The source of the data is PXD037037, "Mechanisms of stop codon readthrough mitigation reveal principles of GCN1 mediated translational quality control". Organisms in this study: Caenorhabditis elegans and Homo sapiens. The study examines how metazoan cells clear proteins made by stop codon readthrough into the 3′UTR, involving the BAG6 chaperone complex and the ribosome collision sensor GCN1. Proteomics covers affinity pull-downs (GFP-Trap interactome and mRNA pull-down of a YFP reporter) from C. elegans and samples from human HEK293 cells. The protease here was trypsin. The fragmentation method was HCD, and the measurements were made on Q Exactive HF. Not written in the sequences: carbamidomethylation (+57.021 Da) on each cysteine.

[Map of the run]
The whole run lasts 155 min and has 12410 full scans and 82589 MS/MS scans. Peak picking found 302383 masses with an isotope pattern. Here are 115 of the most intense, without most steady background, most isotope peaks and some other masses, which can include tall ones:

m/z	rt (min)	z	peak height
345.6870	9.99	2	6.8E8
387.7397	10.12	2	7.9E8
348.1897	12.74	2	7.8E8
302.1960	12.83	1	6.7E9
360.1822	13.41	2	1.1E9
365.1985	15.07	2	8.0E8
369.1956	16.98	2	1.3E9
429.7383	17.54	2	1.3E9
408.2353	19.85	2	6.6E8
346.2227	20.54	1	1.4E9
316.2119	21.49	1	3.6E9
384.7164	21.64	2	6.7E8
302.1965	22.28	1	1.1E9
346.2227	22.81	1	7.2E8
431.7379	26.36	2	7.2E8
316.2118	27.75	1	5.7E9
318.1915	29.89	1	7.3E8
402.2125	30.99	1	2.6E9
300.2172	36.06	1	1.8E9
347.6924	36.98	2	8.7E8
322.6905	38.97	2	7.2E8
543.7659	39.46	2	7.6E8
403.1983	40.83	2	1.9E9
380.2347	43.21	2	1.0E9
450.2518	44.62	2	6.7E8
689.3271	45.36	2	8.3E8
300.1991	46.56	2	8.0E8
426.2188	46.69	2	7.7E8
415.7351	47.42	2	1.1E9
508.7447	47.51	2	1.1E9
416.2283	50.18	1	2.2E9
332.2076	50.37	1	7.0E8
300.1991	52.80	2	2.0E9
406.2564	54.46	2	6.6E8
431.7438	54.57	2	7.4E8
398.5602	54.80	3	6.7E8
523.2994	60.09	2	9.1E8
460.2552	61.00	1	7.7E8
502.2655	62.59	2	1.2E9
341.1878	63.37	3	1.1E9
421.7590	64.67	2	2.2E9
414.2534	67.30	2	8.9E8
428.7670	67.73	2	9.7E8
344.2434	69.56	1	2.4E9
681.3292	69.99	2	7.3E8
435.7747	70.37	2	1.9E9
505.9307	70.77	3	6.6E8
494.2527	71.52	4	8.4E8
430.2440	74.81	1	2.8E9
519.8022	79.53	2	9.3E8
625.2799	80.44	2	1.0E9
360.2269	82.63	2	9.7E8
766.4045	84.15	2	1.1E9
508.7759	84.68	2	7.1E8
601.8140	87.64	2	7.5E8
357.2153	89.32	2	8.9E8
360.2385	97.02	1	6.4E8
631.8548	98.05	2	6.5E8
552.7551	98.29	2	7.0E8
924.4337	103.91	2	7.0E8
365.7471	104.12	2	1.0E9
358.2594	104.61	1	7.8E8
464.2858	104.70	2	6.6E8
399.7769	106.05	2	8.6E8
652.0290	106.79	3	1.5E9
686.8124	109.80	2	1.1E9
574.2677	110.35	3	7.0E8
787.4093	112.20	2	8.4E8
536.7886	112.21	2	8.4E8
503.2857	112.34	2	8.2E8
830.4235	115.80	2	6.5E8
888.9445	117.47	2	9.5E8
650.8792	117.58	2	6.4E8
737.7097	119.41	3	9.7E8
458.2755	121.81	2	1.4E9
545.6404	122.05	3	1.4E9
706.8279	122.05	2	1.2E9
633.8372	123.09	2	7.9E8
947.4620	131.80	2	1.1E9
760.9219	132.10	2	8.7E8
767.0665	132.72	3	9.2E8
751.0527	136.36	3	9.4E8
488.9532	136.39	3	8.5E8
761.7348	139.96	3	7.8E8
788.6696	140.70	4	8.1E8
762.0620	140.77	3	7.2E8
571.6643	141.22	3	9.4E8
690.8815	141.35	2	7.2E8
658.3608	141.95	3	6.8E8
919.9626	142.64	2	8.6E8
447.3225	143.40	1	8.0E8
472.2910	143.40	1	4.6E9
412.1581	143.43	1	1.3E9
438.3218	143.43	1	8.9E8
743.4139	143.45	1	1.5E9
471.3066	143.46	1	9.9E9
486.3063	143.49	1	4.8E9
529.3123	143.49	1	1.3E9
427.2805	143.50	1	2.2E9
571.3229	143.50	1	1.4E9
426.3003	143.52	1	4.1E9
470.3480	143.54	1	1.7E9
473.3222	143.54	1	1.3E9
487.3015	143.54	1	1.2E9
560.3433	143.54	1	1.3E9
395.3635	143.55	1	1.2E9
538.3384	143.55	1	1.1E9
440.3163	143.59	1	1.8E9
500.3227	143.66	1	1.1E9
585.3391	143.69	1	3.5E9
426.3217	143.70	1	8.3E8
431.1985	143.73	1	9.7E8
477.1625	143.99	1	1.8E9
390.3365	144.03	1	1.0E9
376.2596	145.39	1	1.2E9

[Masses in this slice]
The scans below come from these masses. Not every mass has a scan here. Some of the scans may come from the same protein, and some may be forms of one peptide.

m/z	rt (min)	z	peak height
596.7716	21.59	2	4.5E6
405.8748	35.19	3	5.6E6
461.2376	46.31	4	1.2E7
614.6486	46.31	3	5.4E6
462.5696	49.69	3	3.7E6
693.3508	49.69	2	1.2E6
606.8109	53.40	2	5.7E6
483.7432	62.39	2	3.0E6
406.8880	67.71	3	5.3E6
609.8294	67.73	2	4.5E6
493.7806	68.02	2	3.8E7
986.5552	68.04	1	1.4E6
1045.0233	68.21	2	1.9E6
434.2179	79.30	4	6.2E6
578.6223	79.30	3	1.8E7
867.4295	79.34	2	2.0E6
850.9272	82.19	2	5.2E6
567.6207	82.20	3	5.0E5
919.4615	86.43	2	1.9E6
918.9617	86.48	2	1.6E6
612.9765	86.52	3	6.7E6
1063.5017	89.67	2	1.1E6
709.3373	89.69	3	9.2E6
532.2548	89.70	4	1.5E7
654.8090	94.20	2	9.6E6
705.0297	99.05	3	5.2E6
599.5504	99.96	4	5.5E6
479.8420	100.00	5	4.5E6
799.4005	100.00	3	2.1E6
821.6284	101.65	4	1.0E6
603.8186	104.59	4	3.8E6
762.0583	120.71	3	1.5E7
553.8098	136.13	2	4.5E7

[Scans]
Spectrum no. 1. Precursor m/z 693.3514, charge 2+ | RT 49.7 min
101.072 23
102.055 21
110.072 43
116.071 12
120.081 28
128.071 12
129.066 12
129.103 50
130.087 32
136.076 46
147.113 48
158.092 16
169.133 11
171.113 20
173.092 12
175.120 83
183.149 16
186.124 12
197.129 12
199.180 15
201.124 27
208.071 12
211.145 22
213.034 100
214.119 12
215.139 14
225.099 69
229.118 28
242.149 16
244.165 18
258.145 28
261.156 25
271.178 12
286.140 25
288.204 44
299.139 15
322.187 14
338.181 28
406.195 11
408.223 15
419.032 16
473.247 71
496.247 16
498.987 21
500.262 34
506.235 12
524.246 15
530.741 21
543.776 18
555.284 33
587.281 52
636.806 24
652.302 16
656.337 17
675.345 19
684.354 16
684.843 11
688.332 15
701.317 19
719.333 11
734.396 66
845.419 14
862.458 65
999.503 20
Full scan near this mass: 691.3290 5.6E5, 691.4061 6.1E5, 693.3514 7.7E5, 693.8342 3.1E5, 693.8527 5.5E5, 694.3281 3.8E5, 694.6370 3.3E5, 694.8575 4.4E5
Matches:
1) LGESHQGNQLFR (99%)
Protein: Spectrin alpha chain (spc-1, G4S034)
Interpreted peaks: 175.120 (y1); 734.396 (y6); 862.458 (y7); 110.072 (immonium H); 500.262 (y8^2); 120.081 (immonium F); 636.806 (y11^2); 101.072 (immonium Q); 102.055 (immonium E); 999.503 (y8); 171.113 (b2); 543.776 (y9^2); 684.354 (precursor-H2O^2); 652.302 (b6); 158.092 (y1-NH3); 524.246 (b5); 322.187 (y2); 845.419 (y7-NH3); 506.235 (b5-H2O); 684.843 (precursor-NH3^2)

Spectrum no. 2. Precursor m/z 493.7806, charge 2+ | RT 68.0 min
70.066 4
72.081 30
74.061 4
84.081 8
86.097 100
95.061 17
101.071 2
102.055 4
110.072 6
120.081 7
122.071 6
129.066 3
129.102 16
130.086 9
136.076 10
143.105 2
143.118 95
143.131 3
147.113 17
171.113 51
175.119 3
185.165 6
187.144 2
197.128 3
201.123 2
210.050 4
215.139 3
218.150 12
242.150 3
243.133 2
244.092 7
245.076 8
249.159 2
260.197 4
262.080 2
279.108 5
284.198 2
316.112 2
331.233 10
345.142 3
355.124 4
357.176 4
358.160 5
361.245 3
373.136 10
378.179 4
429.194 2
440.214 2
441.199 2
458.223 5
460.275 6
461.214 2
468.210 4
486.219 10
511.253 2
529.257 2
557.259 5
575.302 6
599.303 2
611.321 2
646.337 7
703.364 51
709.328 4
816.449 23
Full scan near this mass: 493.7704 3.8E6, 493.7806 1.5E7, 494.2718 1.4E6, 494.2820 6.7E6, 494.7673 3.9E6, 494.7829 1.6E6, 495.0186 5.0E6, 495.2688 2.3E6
Matches:
1) AVIGADELAK (99%)
Protein: Spectrin alpha chain (spc-1, G4S034)
Interpreted peaks: 86.097 (immonium L/I); 143.118 (a2); 171.113 (b2); 703.364 (y7); 72.081 (immonium V); 816.449 (y8); 147.113 (y1); 129.102 (y1-H2O); 218.150 (y2); 373.136 (int. GADE); 331.233 (y3); 130.086 (y1-NH3); 245.076 (int. DE); 84.081 (immonium K-NH3); 646.337 (y6); 244.092 (int. GAD); 460.275 (y4); 575.302 (y5); 358.160 (int. DEL); 102.055 (immonium E); 357.176 (int. IGAD); 242.150 (int. IGA); 215.139 (int. EL-CO); 129.066 (int. GA); 201.123 (y2-NH3); 101.071 (int. GA-CO); 316.112 (int. ADE); 284.198 (b3); 243.133 (int. EL)

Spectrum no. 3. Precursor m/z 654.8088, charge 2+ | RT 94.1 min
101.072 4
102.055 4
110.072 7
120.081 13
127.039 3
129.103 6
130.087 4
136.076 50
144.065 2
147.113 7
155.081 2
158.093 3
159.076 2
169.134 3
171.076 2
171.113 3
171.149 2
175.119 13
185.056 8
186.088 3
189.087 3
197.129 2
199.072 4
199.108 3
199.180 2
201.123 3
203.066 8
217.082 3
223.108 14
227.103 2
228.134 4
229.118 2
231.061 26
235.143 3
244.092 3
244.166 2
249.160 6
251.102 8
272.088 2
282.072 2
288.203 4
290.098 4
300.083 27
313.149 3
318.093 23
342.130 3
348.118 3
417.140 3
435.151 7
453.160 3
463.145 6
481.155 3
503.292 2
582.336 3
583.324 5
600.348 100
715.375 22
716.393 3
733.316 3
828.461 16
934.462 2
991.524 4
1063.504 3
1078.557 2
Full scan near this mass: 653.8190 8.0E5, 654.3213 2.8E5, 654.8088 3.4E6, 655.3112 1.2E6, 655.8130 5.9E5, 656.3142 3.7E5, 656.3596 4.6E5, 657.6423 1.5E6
Matches:
1) DDSYLDPTNIR (99%)
Protein: Spectrin alpha chain (spc-1, G4S034)
Interpreted peaks: 600.348 (y5); 136.076 (immonium Y); 300.083 (b3-H2O); 231.061 (b2); 318.093 (b3); 715.375 (y6); 828.461 (y7); 223.108 (int. SY-CO); 175.119 (y1); 203.066 (a2); 251.102 (int. SY); 463.145 (b4-H2O); 583.324 (y5-NH3); 290.098 (a3); 228.134 (int. NI); 991.524 (y8); 288.203 (y2); 582.336 (y5-H2O); 201.123 (int. LD-CO); 313.149 (int. PTN); 158.093 (y1-NH3); 481.155 (b4); 453.160 (a4); 199.108 (int. PT); 171.113 (int. PT-CO); 1078.557 (y9); 503.292 (y4); 229.118 (int. LD)

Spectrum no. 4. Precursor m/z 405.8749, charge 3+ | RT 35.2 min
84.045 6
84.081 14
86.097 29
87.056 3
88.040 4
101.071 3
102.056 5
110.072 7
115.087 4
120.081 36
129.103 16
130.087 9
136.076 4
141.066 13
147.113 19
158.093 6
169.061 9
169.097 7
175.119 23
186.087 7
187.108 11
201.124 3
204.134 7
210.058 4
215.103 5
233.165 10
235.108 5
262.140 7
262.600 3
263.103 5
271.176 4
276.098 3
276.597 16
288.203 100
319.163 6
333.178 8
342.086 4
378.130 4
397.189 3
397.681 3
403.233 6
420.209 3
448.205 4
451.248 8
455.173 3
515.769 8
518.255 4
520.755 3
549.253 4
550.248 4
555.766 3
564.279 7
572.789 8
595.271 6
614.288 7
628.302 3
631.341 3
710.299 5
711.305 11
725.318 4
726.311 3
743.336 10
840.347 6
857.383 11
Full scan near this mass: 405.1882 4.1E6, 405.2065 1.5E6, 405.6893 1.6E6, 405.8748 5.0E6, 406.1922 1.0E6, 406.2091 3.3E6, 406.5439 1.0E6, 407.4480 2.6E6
Matches:
1) ANENRLDDIR (99%)
Protein: Spectrin alpha chain (spc-1, G4S034)
Interpreted peaks: 288.203 (y2); 86.097 (immonium L/I); 175.119 (y1); 169.061 (b2-NH3); 515.769 (y8^2); 451.248 (y7^2); 572.789 (y9^2); 186.087 (b2); 564.279 (y9-NH3^2); 84.045 (immonium E-H2O); 403.233 (y3); 158.093 (a2); 102.056 (immonium E); 271.176 (y2-NH3); 518.255 (y4); 88.040 (immonium D); 87.056 (immonium N); 631.341 (y5)

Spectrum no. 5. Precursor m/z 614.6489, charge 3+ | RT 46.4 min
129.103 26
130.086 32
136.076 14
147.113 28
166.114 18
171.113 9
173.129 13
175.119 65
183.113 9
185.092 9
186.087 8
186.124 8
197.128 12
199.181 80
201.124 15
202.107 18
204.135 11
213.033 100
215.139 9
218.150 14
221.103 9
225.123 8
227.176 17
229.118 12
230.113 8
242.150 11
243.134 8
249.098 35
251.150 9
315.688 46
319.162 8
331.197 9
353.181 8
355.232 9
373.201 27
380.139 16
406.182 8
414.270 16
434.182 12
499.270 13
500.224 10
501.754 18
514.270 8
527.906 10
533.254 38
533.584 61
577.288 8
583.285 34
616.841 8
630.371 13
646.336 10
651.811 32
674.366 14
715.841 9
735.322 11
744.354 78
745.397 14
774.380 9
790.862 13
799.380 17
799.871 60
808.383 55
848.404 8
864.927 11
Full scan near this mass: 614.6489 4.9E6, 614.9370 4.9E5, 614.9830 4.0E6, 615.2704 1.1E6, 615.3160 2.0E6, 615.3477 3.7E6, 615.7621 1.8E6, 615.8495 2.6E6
Matches:
1) LIQGQHYAADDVAERR (99%)
Protein: Spectrin alpha chain (spc-1, G4S034)
Interpreted peaks: 199.181 (a2); 744.354 (y13^2); 175.119 (y1); 799.871 (y14-NH3^2); 808.383 (y14^2); 315.688 (y5^2); 583.285 (y10^2); 651.811 (y11^2); 373.201 (y6^2); 166.114 (y2^2); 501.754 (y9^2); 799.380 (y14-H2O^2); 227.176 (b2); 136.076 (immonium Y); 745.397 (y6); 630.371 (y5); 864.927 (y15^2); 242.150 (int. IQ); 500.224 (int. QHYA); 355.232 (b3); 171.113 (int. VA); 715.841 (y12^2); 514.270 (y4-NH3); 186.087 (int. QG)

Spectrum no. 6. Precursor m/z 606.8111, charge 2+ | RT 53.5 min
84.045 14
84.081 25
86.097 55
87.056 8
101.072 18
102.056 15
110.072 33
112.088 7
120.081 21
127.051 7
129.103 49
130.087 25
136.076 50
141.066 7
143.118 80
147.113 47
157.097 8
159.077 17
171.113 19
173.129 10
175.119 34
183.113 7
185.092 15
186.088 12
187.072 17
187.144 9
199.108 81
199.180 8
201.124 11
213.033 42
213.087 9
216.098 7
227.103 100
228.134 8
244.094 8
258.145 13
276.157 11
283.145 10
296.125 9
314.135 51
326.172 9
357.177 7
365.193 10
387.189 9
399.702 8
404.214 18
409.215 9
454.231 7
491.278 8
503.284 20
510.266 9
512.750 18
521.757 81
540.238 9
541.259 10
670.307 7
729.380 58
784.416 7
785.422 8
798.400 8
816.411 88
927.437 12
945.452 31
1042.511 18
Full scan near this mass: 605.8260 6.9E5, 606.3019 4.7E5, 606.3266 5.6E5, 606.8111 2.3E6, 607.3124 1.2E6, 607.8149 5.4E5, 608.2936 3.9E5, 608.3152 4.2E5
Matches:
1) GIPESPEVQEK (99%)
Protein: Spectrin alpha chain (spc-1, G4S034)
Interpreted peaks: 227.103 (int. PE); 816.411 (y7); 199.108 (int. PE-CO); 521.757 (y9^2); 143.118 (a2); 729.380 (y6); 86.097 (immonium L/I); 314.135 (int. PES); 129.103 (y1-H2O); 147.113 (y1); 945.452 (y8); 130.087 (y1-NH3); 84.081 (immonium K-NH3); 503.284 (y4); 171.113 (b2); 101.072 (immonium Q); 512.750 (y9-H2O^2); 1042.511 (y9); 404.214 (y3); 102.056 (immonium E); 185.092 (int. SP); 84.045 (immonium E-H2O); 258.145 (y2-H2O); 927.437 (y8-H2O); 276.157 (y2); 365.193 (y6^2); 326.172 (int. PEV); 387.189 (y3-NH3); 296.125 (int. PES-H2O); 798.400 (y7-H2O); 399.702 (y7-H2O^2); 157.097 (int. SP-CO); 228.134 (int. VQ); 357.177 (int. EVQ); 454.231 (int. PEVQ)

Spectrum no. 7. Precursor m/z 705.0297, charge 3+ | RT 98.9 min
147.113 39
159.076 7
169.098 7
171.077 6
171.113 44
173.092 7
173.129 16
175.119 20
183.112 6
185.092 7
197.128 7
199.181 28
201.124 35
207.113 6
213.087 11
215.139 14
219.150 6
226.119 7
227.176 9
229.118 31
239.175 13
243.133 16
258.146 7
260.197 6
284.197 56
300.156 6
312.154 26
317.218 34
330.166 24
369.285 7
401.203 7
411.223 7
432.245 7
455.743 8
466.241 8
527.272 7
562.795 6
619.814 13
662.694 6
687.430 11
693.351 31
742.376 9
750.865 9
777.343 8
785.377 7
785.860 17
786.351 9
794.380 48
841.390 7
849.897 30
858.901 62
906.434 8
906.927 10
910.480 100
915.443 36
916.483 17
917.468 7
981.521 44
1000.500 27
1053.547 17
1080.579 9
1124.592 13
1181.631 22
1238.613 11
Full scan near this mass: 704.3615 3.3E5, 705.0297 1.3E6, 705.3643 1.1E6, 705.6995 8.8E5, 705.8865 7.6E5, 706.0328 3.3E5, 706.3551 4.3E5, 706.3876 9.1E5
Matches:
1) IGLIESDFNAHNDRVDGIK (99%)
Protein: Spectrin alpha chain (spc-1, G4S034)
Interpreted peaks: 858.901 (y15^2); 284.197 (b3); 794.380 (y14^2); 171.113 (b2); 147.113 (y1); 915.443 (y16^2); 317.218 (y3); 693.351 (y12^2); 849.897 (y15-H2O^2); 199.181 (int. LI-CO); 1000.500 (y18^2); 1053.547 (y9); 785.860 (y14-NH3^2); 916.483 (y8); 243.133 (int. IE); 215.139 (int. IE-CO); 619.814 (y11^2); 1238.613 (y11); 906.927 (y16-NH3^2); 227.176 (int. LI); 750.865 (y13^2); 906.434 (y16-H2O^2); 785.377 (y14-H2O^2); 527.272 (y9^2); 432.245 (y4); 260.197 (y2); 562.795 (y10^2)
Likely co-fragmented peptide: VETVAPAYIAYGR [z=2] - 175.119 (y1); 229.118 (b2); 330.166 (b3); 466.241 (y4); 910.480 (y8); 981.521 (y9); 1080.579 (y10); 1181.631 (y11)

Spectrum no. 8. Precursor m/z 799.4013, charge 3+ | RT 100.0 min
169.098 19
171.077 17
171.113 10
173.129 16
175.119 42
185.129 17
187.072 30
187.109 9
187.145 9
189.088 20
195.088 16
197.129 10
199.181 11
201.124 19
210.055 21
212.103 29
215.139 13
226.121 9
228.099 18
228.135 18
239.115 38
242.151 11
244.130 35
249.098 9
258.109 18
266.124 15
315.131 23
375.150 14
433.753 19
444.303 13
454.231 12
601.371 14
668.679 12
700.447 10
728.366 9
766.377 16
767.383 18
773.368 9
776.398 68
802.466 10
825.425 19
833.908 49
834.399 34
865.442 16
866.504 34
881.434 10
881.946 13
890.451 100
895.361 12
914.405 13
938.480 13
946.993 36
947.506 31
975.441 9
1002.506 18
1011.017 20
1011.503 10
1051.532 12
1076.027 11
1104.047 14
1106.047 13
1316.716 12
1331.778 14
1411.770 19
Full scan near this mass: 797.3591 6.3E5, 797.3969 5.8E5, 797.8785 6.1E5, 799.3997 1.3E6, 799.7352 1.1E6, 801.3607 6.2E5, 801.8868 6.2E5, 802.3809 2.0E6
Matches:
1) STGEQIIDSGHFAADHIGDRLR at M+1 (90%)
Protein: Spectrin alpha chain (spc-1, G4S034)
Interpreted peaks: 890.451 (y16^2); 776.398 (y14^2); 833.908 (y15^2); 175.119 (y1); 946.993 (y17^2); 866.504 (y7); 187.072 (int. GE); 315.131 (int. GEQ); 189.088 (b2); 1011.017 (y18^2); 433.753 (y7^2); 258.109 (int. EQ); 767.383 (y14-H2O^2); 228.099 (b3-H2O); 1002.506 (y18-NH3^2); 171.077 (b2-H2O); 195.088 (int. GH); 375.150 (b4); 1104.047 (y20^2); 444.303 (y3); 914.405 (b9-NH3); 938.480 (y17-NH3^2); 881.946 (y16-NH3^2); 242.151 (int. QI); 171.113 (int. IG); 881.434 (y16-H2O^2)

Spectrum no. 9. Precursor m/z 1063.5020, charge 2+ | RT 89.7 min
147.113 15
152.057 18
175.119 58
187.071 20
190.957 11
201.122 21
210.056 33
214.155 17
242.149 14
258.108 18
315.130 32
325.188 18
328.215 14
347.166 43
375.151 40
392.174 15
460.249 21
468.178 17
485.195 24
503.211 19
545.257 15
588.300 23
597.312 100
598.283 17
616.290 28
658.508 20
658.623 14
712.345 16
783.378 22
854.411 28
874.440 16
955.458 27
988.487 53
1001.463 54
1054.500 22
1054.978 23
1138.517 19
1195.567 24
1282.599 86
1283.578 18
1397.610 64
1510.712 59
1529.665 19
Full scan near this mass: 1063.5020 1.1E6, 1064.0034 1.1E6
Matches:
1) STGEQIIDSGHFAADHIGDR (99%)
Protein: Spectrin alpha chain (spc-1, G4S034)
Interpreted peaks: 597.312 (y5); 1282.599 (y12); 1397.610 (y13); 1510.712 (y14); 175.119 (y1); 1001.463 (y9); 347.166 (y3); 375.151 (b4); 315.130 (int. GEQ); 854.411 (y8); 616.290 (b6); 1195.567 (y11); 485.195 (b5-H2O); 1054.978 (precursor-NH3^2); 588.300 (a6); 783.378 (y7); 1054.500 (precursor-H2O^2); 460.249 (y4); 187.071 (int. GE); 503.211 (b5); 1529.665 (b15); 1138.517 (y10); 258.108 (int. EQ); 214.155 (int. QI-CO); 598.283 (y11^2); 712.345 (y6); 242.149 (int. QI)

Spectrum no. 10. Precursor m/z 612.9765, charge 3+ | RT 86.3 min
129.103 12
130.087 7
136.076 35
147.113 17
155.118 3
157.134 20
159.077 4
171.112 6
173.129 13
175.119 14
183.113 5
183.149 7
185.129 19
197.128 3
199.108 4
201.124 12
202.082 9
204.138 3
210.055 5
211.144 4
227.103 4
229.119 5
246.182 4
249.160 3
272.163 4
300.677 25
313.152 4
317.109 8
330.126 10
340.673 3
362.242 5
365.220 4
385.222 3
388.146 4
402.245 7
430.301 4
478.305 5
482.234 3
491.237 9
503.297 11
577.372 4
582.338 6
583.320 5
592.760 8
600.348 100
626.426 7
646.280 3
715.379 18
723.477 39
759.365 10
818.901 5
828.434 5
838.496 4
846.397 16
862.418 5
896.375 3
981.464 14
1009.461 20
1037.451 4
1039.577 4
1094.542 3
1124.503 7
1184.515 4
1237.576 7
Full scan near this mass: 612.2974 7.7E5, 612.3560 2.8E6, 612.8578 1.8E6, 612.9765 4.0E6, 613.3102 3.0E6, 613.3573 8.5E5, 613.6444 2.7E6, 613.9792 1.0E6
Against scan 3, the neutral mass is about 528.30 Da heavier. Shared peaks include scan 3's y1, y4, y5 and y6. Shifted by that mass: scan 3's b2 to 759.365 (b7 here), b3 to 846.397 (b8 here), b4 to 1009.461 (b9 here).
Matches:
1) LSTARDDSYLDPTNIR (99%)
Protein: Spectrin alpha chain (spc-1, G4S034)
Interpreted peaks: 600.348 (y5); 136.076 (immonium Y); 300.677 (y5^2); 1009.461 (b9); 715.379 (y6); 846.397 (b8); 175.119 (y1); 981.464 (a9); 173.129 (a2); 201.124 (b2); 503.297 (y4); 759.365 (b7); 1237.576 (b11); 402.245 (y3); 171.112 (int. PT-CO); 582.338 (y5-H2O); 862.418 (y15^2); 229.119 (int. LD); 818.901 (y14^2); 583.320 (y5-NH3); 183.113 (b2-H2O); 313.152 (int. PTN); 199.108 (int. PT); 385.222 (y3-NH3)
Likely co-fragmented peptide: LASNDPPVALVK [z=2] - 147.113 (y1); 185.129 (b2); 246.182 (y2); 272.163 (b3); 430.301 (y4); 626.426 (y6); 723.477 (y7); 1039.577 (y10)

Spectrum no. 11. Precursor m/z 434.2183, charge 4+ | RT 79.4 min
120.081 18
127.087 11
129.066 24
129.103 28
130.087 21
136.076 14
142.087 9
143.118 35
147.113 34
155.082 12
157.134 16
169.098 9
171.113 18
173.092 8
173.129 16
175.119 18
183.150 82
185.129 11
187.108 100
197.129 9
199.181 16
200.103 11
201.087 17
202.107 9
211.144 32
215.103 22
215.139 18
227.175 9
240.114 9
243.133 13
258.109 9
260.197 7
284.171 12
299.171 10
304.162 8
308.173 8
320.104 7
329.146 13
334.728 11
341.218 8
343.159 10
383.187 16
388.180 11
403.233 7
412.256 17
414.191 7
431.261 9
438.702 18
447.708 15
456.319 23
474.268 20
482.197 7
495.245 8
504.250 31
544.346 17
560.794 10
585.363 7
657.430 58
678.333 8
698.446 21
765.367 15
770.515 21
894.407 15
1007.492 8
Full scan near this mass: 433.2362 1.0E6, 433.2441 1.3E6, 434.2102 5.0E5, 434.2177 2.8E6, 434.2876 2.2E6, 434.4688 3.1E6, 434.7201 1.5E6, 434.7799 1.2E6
Matches:
1) DVAGAEALLESHQEHK (99%)
Protein: Spectrin alpha chain (spc-1, G4S034)
Interpreted peaks: 187.108 (a2); 147.113 (y1); 504.250 (y8^2); 129.103 (y1-H2O); 215.103 (b2); 130.087 (y1-NH3); 438.702 (y7-H2O^2); 383.187 (y6^2); 765.367 (y6); 894.407 (y7); 447.708 (y7^2); 329.146 (int. AGAE); 284.171 (y2); 200.103 (int. AGA); 299.171 (int. VAGA); 560.794 (y9^2); 343.159 (b4); 258.109 (int. GAE); 1007.492 (y8); 678.333 (y5); 495.245 (y8-H2O^2); 482.197 (int. ESHQ)

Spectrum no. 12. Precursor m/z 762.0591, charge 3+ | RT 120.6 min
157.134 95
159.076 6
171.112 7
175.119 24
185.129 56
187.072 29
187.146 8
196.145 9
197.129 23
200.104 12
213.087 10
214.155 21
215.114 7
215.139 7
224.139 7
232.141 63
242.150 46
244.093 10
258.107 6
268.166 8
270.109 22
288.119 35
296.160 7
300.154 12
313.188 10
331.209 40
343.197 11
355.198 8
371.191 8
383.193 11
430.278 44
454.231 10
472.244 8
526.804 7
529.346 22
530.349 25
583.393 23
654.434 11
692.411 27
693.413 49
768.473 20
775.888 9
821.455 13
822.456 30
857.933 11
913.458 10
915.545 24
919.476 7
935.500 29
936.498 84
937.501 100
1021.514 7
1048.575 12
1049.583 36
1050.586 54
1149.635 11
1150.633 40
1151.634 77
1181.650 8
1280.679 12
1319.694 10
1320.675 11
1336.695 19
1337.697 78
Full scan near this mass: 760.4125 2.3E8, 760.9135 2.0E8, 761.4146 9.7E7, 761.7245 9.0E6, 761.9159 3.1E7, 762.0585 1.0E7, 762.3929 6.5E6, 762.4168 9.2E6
Matches:
1) QLAQQFQEEEHFNAPVIVR at M+1 (99%)
Protein: Spectrin alpha chain (spc-1, G4S034)
Interpreted peaks: 242.150 (b2); 175.119 (y1); 915.545 (y8); 583.393 (y5); 214.155 (a2); 768.473 (y7); 654.434 (y6); 857.933 (y14^2); 913.458 (y15-NH3^2); 313.188 (b3); 775.888 (y13-NH3^2); 1181.650 (y10); 296.160 (b3-NH3); 526.804 (y9^2); 1021.514 (y17^2); 224.139 (b2-H2O)

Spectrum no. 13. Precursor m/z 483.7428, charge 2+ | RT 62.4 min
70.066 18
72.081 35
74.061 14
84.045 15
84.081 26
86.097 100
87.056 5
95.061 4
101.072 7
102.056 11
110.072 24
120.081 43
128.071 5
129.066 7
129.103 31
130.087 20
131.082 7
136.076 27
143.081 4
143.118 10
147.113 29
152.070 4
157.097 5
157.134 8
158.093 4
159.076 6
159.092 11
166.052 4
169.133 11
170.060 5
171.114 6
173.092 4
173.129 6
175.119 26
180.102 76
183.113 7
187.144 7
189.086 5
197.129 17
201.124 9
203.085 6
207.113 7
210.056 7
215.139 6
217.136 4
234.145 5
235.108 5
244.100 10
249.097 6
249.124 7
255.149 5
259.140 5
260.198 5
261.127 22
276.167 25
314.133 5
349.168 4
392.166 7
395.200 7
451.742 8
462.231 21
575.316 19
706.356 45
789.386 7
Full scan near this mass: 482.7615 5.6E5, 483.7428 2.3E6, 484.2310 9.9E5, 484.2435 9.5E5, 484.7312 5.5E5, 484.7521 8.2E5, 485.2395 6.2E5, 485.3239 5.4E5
Matches:
1) LM(ox)MLGETR (99%)
Protein: Spectrin alpha chain (spc-1, G4S034)
Interpreted peaks: 86.097 (immonium L/I); 706.356 (y6); 175.119 (y1); 276.167 (y2); 261.127 (b2); 462.231 (y4); 575.316 (y5); 197.129 (b2-CH4SO); 84.045 (immonium E-H2O); 74.061 (immonium T); 102.056 (immonium E); 451.742 (precursor-CH4SO^2); 392.166 (b3); 259.140 (y2-NH3); 158.093 (y1-NH3)

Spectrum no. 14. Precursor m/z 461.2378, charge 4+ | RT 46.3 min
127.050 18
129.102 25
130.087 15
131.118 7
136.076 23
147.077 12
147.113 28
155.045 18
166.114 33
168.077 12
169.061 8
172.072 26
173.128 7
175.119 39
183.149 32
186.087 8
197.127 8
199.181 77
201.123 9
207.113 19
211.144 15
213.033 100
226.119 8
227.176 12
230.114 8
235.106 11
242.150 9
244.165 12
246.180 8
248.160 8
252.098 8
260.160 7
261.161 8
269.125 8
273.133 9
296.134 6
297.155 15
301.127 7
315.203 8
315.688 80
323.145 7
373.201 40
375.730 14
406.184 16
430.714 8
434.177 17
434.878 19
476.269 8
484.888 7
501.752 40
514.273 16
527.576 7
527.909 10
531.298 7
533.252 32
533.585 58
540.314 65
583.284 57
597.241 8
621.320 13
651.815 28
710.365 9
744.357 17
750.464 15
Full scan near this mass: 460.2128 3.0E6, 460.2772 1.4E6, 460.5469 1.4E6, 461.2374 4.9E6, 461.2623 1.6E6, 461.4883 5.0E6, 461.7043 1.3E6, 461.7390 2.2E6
Same neutral mass as scan 5, at another charge and at about the same time. Recurring here: scan 5's y1, y2^2, y5^2, y6^2, y9^2, y10^2, y11^2 and y13^2.
Matches:
1) LIQGQHYAADDVAERR (99%)
Protein: Spectrin alpha chain (spc-1, G4S034)
Interpreted peaks: 315.688 (y5^2); 199.181 (a2); 540.314 (b5); 583.284 (y10^2); 501.752 (y9^2); 373.201 (y6^2); 175.119 (y1); 166.114 (y2^2); 651.815 (y11^2); 136.076 (immonium Y); 207.113 (int. YA-CO); 434.878 (y11^3); 744.357 (y13^2); 514.273 (y4-NH3); 227.176 (b2); 235.106 (int. YA); 273.133 (int. HY-CO); 242.150 (int. IQ); 186.087 (int. QG); 430.714 (y7^2); 531.298 (y4); 301.127 (int. HY); 323.145 (int. GQH)

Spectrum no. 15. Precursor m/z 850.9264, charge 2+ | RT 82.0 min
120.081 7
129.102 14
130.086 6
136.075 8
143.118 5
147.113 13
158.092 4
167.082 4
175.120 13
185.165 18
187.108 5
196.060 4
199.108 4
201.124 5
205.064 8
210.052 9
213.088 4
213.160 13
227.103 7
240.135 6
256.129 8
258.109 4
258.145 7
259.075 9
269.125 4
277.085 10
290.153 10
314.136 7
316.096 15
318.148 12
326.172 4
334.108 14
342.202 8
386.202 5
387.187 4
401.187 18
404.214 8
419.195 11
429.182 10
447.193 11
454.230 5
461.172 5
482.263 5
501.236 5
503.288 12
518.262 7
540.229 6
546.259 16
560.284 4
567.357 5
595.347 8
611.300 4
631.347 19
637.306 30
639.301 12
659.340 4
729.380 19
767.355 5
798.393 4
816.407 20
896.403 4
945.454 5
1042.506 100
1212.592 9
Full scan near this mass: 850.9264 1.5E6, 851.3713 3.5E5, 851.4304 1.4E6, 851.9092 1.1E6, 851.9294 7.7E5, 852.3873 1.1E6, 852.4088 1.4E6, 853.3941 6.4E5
Against scan 6, this peptide measures about 488.23 Da heavier. Shared peaks include scan 6's y1, y3, y4, y6, y7, y8 and y9. Moved by the same mass: that scan's b2 to 659.340 (b6 here).
Matches:
1) LVEM(ox)GIPESPEVQEK (99%)
Protein: Spectrin alpha chain (spc-1, G4S034)
Interpreted peaks: 1042.506 (y9); 816.407 (y7); 631.347 (a6); 729.380 (y6); 185.165 (a2); 546.259 (b5); 316.096 (int. EM(ox)G-H2O); 129.102 (y1-H2O); 334.108 (int. EM(ox)G); 213.160 (b2); 147.113 (y1); 503.288 (y4); 639.301 (int. PESPEV); 318.148 (int. M(ox)GI); 447.193 (int. EM(ox)GI); 277.085 (int. EM(ox)); 259.075 (int. EM(ox)-H2O); 205.064 (int. M(ox)G); 595.347 (b6-CH4SO); 404.214 (y3); 342.202 (b3); 314.136 (int. PES); 227.103 (int. PE); 518.262 (a5); 258.145 (y2-H2O); 130.086 (y1-NH3); 540.229 (int. PESPE); 454.230 (int. PEVQ); 482.263 (b5-CH4SO); 945.454 (y8); 386.202 (y3-H2O); 326.172 (int. PEV); 258.109 (int. QE); 659.340 (b6); 199.108 (int. PE-CO); 798.393 (y7-H2O); 387.187 (y3-NH3)

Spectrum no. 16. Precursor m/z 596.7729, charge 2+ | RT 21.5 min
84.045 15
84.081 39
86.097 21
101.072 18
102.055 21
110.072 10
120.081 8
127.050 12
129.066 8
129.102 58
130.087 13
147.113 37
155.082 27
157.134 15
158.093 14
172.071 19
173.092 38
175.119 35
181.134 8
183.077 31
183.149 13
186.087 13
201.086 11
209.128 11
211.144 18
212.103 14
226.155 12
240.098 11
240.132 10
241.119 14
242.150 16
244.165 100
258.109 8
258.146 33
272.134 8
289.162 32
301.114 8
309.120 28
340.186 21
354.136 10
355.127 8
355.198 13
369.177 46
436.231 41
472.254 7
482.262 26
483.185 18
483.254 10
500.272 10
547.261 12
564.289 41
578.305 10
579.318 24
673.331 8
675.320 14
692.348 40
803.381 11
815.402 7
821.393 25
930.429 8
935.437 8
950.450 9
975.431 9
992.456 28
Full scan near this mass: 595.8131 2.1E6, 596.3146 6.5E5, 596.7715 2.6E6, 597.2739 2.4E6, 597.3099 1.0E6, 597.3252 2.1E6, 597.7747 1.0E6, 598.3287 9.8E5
Matches:
1) EAGNEQQFNR (99%)
Protein: Spectrin alpha chain (spc-1, G4S034)
Interpreted peaks: 564.289 (y4); 436.231 (y3); 692.348 (y5); 173.092 (a2); 175.119 (y1); 289.162 (y2); 183.077 (b2-H2O); 992.456 (y8); 821.393 (y6); 102.055 (a1); 483.185 (b5-H2O); 101.072 (immonium Q); 84.045 (immonium E-H2O); 675.320 (y5-NH3); 158.093 (y1-NH3); 547.261 (y4-NH3); 201.086 (b2); 240.098 (b3-H2O); 803.381 (y6-H2O); 975.431 (y8-NH3); 272.134 (y2-NH3); 301.114 (int. GNE); 935.437 (y7); 355.127 (b4-NH3); 258.109 (b3); 120.081 (immonium F)

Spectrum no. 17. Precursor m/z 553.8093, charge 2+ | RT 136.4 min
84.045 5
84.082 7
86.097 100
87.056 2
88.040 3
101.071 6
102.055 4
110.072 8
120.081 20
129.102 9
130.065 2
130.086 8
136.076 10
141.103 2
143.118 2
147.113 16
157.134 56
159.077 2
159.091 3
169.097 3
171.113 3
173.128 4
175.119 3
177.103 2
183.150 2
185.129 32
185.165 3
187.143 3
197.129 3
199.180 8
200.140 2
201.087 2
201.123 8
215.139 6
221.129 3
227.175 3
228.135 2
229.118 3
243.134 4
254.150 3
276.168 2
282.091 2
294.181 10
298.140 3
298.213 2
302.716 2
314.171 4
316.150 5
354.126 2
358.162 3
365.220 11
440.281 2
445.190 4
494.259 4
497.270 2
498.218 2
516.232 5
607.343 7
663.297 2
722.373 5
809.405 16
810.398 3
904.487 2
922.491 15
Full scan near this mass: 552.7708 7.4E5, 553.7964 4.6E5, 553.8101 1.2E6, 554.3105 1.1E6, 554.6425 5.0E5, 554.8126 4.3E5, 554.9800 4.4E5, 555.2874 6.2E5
Matches:
1) ALLSDLEAFK (99%)
Protein: Spectrin alpha chain (spc-1, G4S034)
Interpreted peaks: 86.097 (immonium L/I); 157.134 (a2); 185.129 (b2); 120.081 (immonium F); 147.113 (y1); 809.405 (y7); 922.491 (y8); 365.220 (y3); 294.181 (y2); 129.102 (y1-H2O); 199.180 (int. LL-CO); 130.086 (y1-NH3); 201.123 (int. LS); 84.082 (immonium K-NH3); 607.343 (y5); 215.139 (int. LE-CO); 722.373 (y6); 84.045 (immonium E-H2O); 316.150 (int. LSD); 314.171 (int. LEA); 445.190 (int. SDLE); 173.128 (int. LS-CO); 243.134 (int. LE); 102.055 (immonium E); 494.259 (y4); 298.140 (int. LSD-H2O); 227.175 (int. LL); 229.118 (int. DL); 88.040 (immonium D); 358.162 (int. DLE); 201.087 (int. EA); 904.487 (y8-H2O); 298.213 (b3)

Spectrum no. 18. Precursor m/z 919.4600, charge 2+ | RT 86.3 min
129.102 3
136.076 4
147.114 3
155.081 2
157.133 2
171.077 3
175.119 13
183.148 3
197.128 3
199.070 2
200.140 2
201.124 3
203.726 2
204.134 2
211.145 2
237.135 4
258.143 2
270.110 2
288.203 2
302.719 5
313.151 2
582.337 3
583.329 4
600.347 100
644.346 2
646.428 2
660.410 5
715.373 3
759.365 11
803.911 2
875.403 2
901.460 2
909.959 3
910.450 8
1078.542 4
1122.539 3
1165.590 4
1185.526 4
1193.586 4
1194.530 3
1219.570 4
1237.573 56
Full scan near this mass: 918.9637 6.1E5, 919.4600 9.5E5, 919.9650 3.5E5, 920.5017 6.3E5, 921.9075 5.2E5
Matches:
1) LSTARDDSYLDPTNIR at M+1 (90%)
Protein: Spectrin alpha chain (spc-1, G4S034)
Interpreted peaks: 600.347 (y5); 1237.573 (b11); 175.119 (y1); 759.365 (b7); 910.450 (precursor-NH3^2); 136.076 (immonium Y); 1219.570 (b11-H2O); 1193.586 (y10); 1078.542 (y9); 1122.539 (b10); 909.959 (precursor-H2O^2); 582.337 (y5-H2O); 201.124 (b2); 715.373 (y6); 288.203 (y2); 313.151 (int. PTN)

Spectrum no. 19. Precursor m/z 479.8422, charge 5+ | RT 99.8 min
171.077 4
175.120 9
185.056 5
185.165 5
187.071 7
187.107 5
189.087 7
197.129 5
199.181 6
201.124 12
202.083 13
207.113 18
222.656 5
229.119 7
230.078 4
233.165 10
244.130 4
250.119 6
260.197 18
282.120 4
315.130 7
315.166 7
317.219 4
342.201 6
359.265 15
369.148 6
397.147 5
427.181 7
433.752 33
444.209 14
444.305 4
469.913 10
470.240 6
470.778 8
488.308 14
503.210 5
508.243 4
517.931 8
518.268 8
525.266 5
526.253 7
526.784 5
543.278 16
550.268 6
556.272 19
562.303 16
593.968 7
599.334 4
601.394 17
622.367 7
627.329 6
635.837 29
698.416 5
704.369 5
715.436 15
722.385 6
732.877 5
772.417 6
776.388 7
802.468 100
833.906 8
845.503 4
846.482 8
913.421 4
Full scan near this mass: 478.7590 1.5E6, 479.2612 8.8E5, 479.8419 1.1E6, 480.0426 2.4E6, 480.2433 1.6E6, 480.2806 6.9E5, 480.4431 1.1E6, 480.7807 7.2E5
Compared with scan 9, this peptide measures about 269.19 Da heavier. The peaks in common include that scan's b5 and y1. Shifted by that mass, divided by the ion's charge: that scan's y11^2 to 732.877 (y13^2 here).
Matches:
1) STGEQIIDSGHFAADHIGDRLR (99%)
Protein: Spectrin alpha chain (spc-1, G4S034)
Interpreted peaks: 433.752 (y7^2); 635.837 (y11^2); 556.272 (y15^3); 562.303 (y10^2); 469.913 (y12^3); 175.120 (y1); 518.268 (y9-NH3^2); 517.931 (y14^3); 833.906 (y15^2); 189.087 (b2); 315.130 (int. GEQ); 593.968 (y16^3); 776.388 (y14^2); 342.201 (int. IID); 627.329 (y11-NH3^2); 526.784 (y9^2); 732.877 (y13^2); 397.147 (int. DSGH); 704.369 (y12^2); 222.656 (y3^2); 503.210 (b5); 913.421 (b9-H2O); 282.120 (int. SGH); 171.077 (b2-H2O); 444.305 (y3)

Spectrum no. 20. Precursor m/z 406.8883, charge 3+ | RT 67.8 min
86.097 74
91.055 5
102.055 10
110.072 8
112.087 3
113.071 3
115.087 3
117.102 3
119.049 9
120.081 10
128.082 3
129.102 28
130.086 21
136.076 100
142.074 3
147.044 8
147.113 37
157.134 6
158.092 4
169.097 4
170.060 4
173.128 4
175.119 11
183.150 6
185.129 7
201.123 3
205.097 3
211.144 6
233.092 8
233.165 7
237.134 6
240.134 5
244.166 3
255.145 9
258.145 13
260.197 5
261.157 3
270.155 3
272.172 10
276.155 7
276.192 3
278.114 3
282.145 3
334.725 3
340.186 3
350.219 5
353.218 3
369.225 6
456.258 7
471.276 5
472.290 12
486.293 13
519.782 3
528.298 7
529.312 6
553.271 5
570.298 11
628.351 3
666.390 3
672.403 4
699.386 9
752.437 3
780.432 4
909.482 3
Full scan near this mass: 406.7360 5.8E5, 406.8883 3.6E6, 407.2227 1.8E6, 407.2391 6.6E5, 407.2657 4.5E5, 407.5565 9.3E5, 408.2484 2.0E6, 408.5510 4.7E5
Matches:
1) YNALRDPLEK (99%)
Protein: Spectrin alpha chain (spc-1, G4S034)
Interpreted peaks: 136.076 (immonium Y); 86.097 (immonium L/I); 147.113 (y1); 129.102 (y1-H2O); 130.086 (y1-NH3); 486.293 (y4); 258.145 (y2-H2O); 102.055 (immonium E); 185.129 (int. AL); 456.258 (int. ALRD); 276.155 (y2); 528.298 (y9^2); 157.134 (int. AL-CO); 211.144 (int. PL); 183.150 (int. PL-CO); 471.276 (y8^2); 340.186 (int. PLE); 519.782 (y9-NH3^2); 112.087 (immonium R-NH3); 278.114 (b2)

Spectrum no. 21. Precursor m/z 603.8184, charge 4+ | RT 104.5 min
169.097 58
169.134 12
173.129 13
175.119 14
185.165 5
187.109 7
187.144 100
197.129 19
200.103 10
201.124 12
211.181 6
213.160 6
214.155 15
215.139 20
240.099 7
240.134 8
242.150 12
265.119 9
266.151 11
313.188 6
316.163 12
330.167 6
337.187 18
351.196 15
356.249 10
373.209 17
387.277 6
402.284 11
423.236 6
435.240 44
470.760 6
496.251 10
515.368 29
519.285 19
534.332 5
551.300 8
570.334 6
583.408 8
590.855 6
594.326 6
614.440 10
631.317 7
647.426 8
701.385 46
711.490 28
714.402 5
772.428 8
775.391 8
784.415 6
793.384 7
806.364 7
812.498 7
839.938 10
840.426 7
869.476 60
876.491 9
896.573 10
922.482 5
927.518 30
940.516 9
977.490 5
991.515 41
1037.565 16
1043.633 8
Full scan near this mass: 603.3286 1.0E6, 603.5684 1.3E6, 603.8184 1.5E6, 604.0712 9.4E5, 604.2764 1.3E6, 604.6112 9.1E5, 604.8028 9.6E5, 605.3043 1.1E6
Matches:
1) QLAQQFQEEEHFNAPVIVRK at M+1 (95%)
Protein: Spectrin alpha chain (spc-1, G4S034)
Interpreted peaks: 515.368 (y4); 711.490 (y6); 214.155 (a2); 242.150 (b2); 402.284 (y3); 614.440 (y5); 839.938 (y14-NH3^2); 356.249 (y6^2); 896.573 (y8); 1043.633 (y9); 551.300 (b5-H2O); 806.364 (b13-H2O^2); 313.188 (b3); 784.415 (y13^2); 590.855 (y10^2); 423.236 (b4-H2O); 977.490 (y16-NH3^2)

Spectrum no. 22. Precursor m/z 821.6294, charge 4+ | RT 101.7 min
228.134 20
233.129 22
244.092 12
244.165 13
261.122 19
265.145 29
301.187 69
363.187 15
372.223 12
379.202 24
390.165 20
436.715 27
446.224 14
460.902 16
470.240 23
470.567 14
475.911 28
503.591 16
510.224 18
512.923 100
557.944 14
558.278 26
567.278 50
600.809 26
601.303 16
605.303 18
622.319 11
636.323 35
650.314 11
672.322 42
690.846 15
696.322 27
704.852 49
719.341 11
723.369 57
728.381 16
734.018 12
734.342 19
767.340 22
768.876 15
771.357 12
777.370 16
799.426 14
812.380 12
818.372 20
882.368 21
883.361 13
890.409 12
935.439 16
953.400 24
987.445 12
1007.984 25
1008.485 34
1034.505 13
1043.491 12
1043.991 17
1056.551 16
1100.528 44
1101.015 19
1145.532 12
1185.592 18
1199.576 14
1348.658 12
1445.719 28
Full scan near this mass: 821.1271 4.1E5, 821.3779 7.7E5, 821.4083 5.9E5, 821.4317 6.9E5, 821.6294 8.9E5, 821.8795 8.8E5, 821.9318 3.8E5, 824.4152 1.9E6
Matches:
1) RRTDLDDSLQAHQYLSDANEADAWM(ox)SEK at M+2 (95%)
Protein: Spectrin alpha chain (spc-1, G4S034)
Interpreted peaks: 512.923 (b13^3); 567.278 (b14^3); 704.852 (b12^2); 1100.528 (b19^2); 672.322 (b17^3); 636.323 (b11^2); 1008.485 (b17^2 M+1); 265.145 (b4^2); 436.715 (b7^2); 600.809 (b10^2); 1007.984 (b17^2); 379.202 (b6^2); 953.400 (y8); 470.240 (b12^3); 767.340 (y6); 882.368 (y7); 818.372 (y7-CH4SO); 510.224 (y4); 1043.991 (b18^2 M+1); 363.187 (y3); 768.876 (b13^2); 446.224 (y4-CH4SO); 1034.505 (b18-H2O^2); 244.092 (int. NE); 734.018 (b19^3); 1043.491 (b18^2)

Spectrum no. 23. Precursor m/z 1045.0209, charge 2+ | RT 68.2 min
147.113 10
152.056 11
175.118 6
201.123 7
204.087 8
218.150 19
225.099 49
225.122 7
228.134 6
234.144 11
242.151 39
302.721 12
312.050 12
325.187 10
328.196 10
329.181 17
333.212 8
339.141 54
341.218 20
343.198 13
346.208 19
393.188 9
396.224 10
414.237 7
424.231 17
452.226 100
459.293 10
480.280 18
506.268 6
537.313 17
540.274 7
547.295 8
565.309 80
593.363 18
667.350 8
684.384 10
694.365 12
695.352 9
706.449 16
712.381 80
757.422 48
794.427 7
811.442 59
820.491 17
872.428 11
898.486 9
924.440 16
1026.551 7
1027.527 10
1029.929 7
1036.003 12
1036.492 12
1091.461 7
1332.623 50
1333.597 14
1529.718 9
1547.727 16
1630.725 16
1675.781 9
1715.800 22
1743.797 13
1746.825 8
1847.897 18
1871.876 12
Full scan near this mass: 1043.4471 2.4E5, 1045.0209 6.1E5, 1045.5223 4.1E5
Matches:
1) LQTAQEENFRDPSNLQAK (99%)
Protein: Spectrin alpha chain (spc-1, G4S034)
Interpreted peaks: 1332.623 (b11); 757.422 (y7); 242.151 (b2); 346.208 (y3); 218.150 (y2); 1847.897 (y16); 329.181 (y3-NH3); 1630.725 (b14); 924.440 (y16^2); 1547.727 (y13); 343.198 (b3); 1743.797 (b15); 1036.492 (precursor-NH3^2); 1871.876 (b16); 1036.003 (precursor-H2O^2); 872.428 (b15^2); 396.224 (b4-H2O); 328.196 (y3-H2O); 459.293 (y4); 325.187 (b3-H2O); 147.113 (y1); 1529.718 (y13-H2O); 1675.781 (y14); 1746.825 (y15); 201.123 (y2-NH3); 540.274 (int. PSNLQ); 225.122 (b2-NH3); 414.237 (b4); 506.268 (y9-NH3^2)

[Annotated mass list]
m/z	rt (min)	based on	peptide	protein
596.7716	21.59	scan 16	EAGNEQQFNR	spc-1
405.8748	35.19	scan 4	ANENRLDDIR	spc-1
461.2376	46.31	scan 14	LIQGQHYAADDVAERR	spc-1
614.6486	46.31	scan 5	LIQGQHYAADDVAERR	spc-1
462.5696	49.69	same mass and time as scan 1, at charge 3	LGESHQGNQLFR	spc-1
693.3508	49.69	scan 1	LGESHQGNQLFR	spc-1
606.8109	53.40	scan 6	GIPESPEVQEK	spc-1
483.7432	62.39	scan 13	LM(ox)MLGETR	spc-1
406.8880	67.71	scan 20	YNALRDPLEK	spc-1
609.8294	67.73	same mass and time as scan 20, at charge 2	YNALRDPLEK	spc-1
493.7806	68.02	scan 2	AVIGADELAK	spc-1
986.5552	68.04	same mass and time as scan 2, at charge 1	AVIGADELAK	spc-1
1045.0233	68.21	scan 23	LQTAQEENFRDPSNLQAK	spc-1
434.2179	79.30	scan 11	DVAGAEALLESHQEHK	spc-1
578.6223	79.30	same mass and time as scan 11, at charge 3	DVAGAEALLESHQEHK	spc-1
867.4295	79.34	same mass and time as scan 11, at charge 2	DVAGAEALLESHQEHK	spc-1
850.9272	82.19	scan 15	LVEM(ox)GIPESPEVQEK	spc-1
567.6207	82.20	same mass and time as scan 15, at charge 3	LVEM(ox)GIPESPEVQEK	spc-1
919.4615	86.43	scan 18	LSTARDDSYLDPTNIR at M+1	spc-1
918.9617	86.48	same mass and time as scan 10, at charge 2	LSTARDDSYLDPTNIR	spc-1
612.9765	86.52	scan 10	LSTARDDSYLDPTNIR	spc-1
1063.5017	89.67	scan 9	STGEQIIDSGHFAADHIGDR	spc-1
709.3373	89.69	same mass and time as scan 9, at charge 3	STGEQIIDSGHFAADHIGDR	spc-1
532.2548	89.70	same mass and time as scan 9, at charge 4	STGEQIIDSGHFAADHIGDR	spc-1
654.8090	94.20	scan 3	DDSYLDPTNIR	spc-1
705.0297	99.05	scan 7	IGLIESDFNAHNDRVDGIK	spc-1
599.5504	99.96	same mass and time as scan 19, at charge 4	STGEQIIDSGHFAADHIGDRLR	spc-1
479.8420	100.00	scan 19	STGEQIIDSGHFAADHIGDRLR	spc-1
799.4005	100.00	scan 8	STGEQIIDSGHFAADHIGDRLR at M+1	spc-1
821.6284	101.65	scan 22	RRTDLDDSLQAHQYLSDANEADAWM(ox)SEK at M+2	spc-1
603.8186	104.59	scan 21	QLAQQFQEEEHFNAPVIVRK at M+1	spc-1
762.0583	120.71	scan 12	QLAQQFQEEEHFNAPVIVR at M+1	spc-1
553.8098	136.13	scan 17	ALLSDLEAFK	spc-1

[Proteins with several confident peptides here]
- Scans 1, 2, 3, 4, 5, 6, 7, 8, 9, 10, 11, 12, 13, 14, 15, 16, 17, 18, 19, 20, 21, 22 and 23: 20 peptides of Spectrin alpha chain (spc-1, G4S034). These scans cover residues 81-98, 399-424, 444-458, 550-565, 610-625, 640-671, 693-702, 737-775, 783-792, 797-808, 899-926, 951-960 and 1070-1077 of its 2427 residues.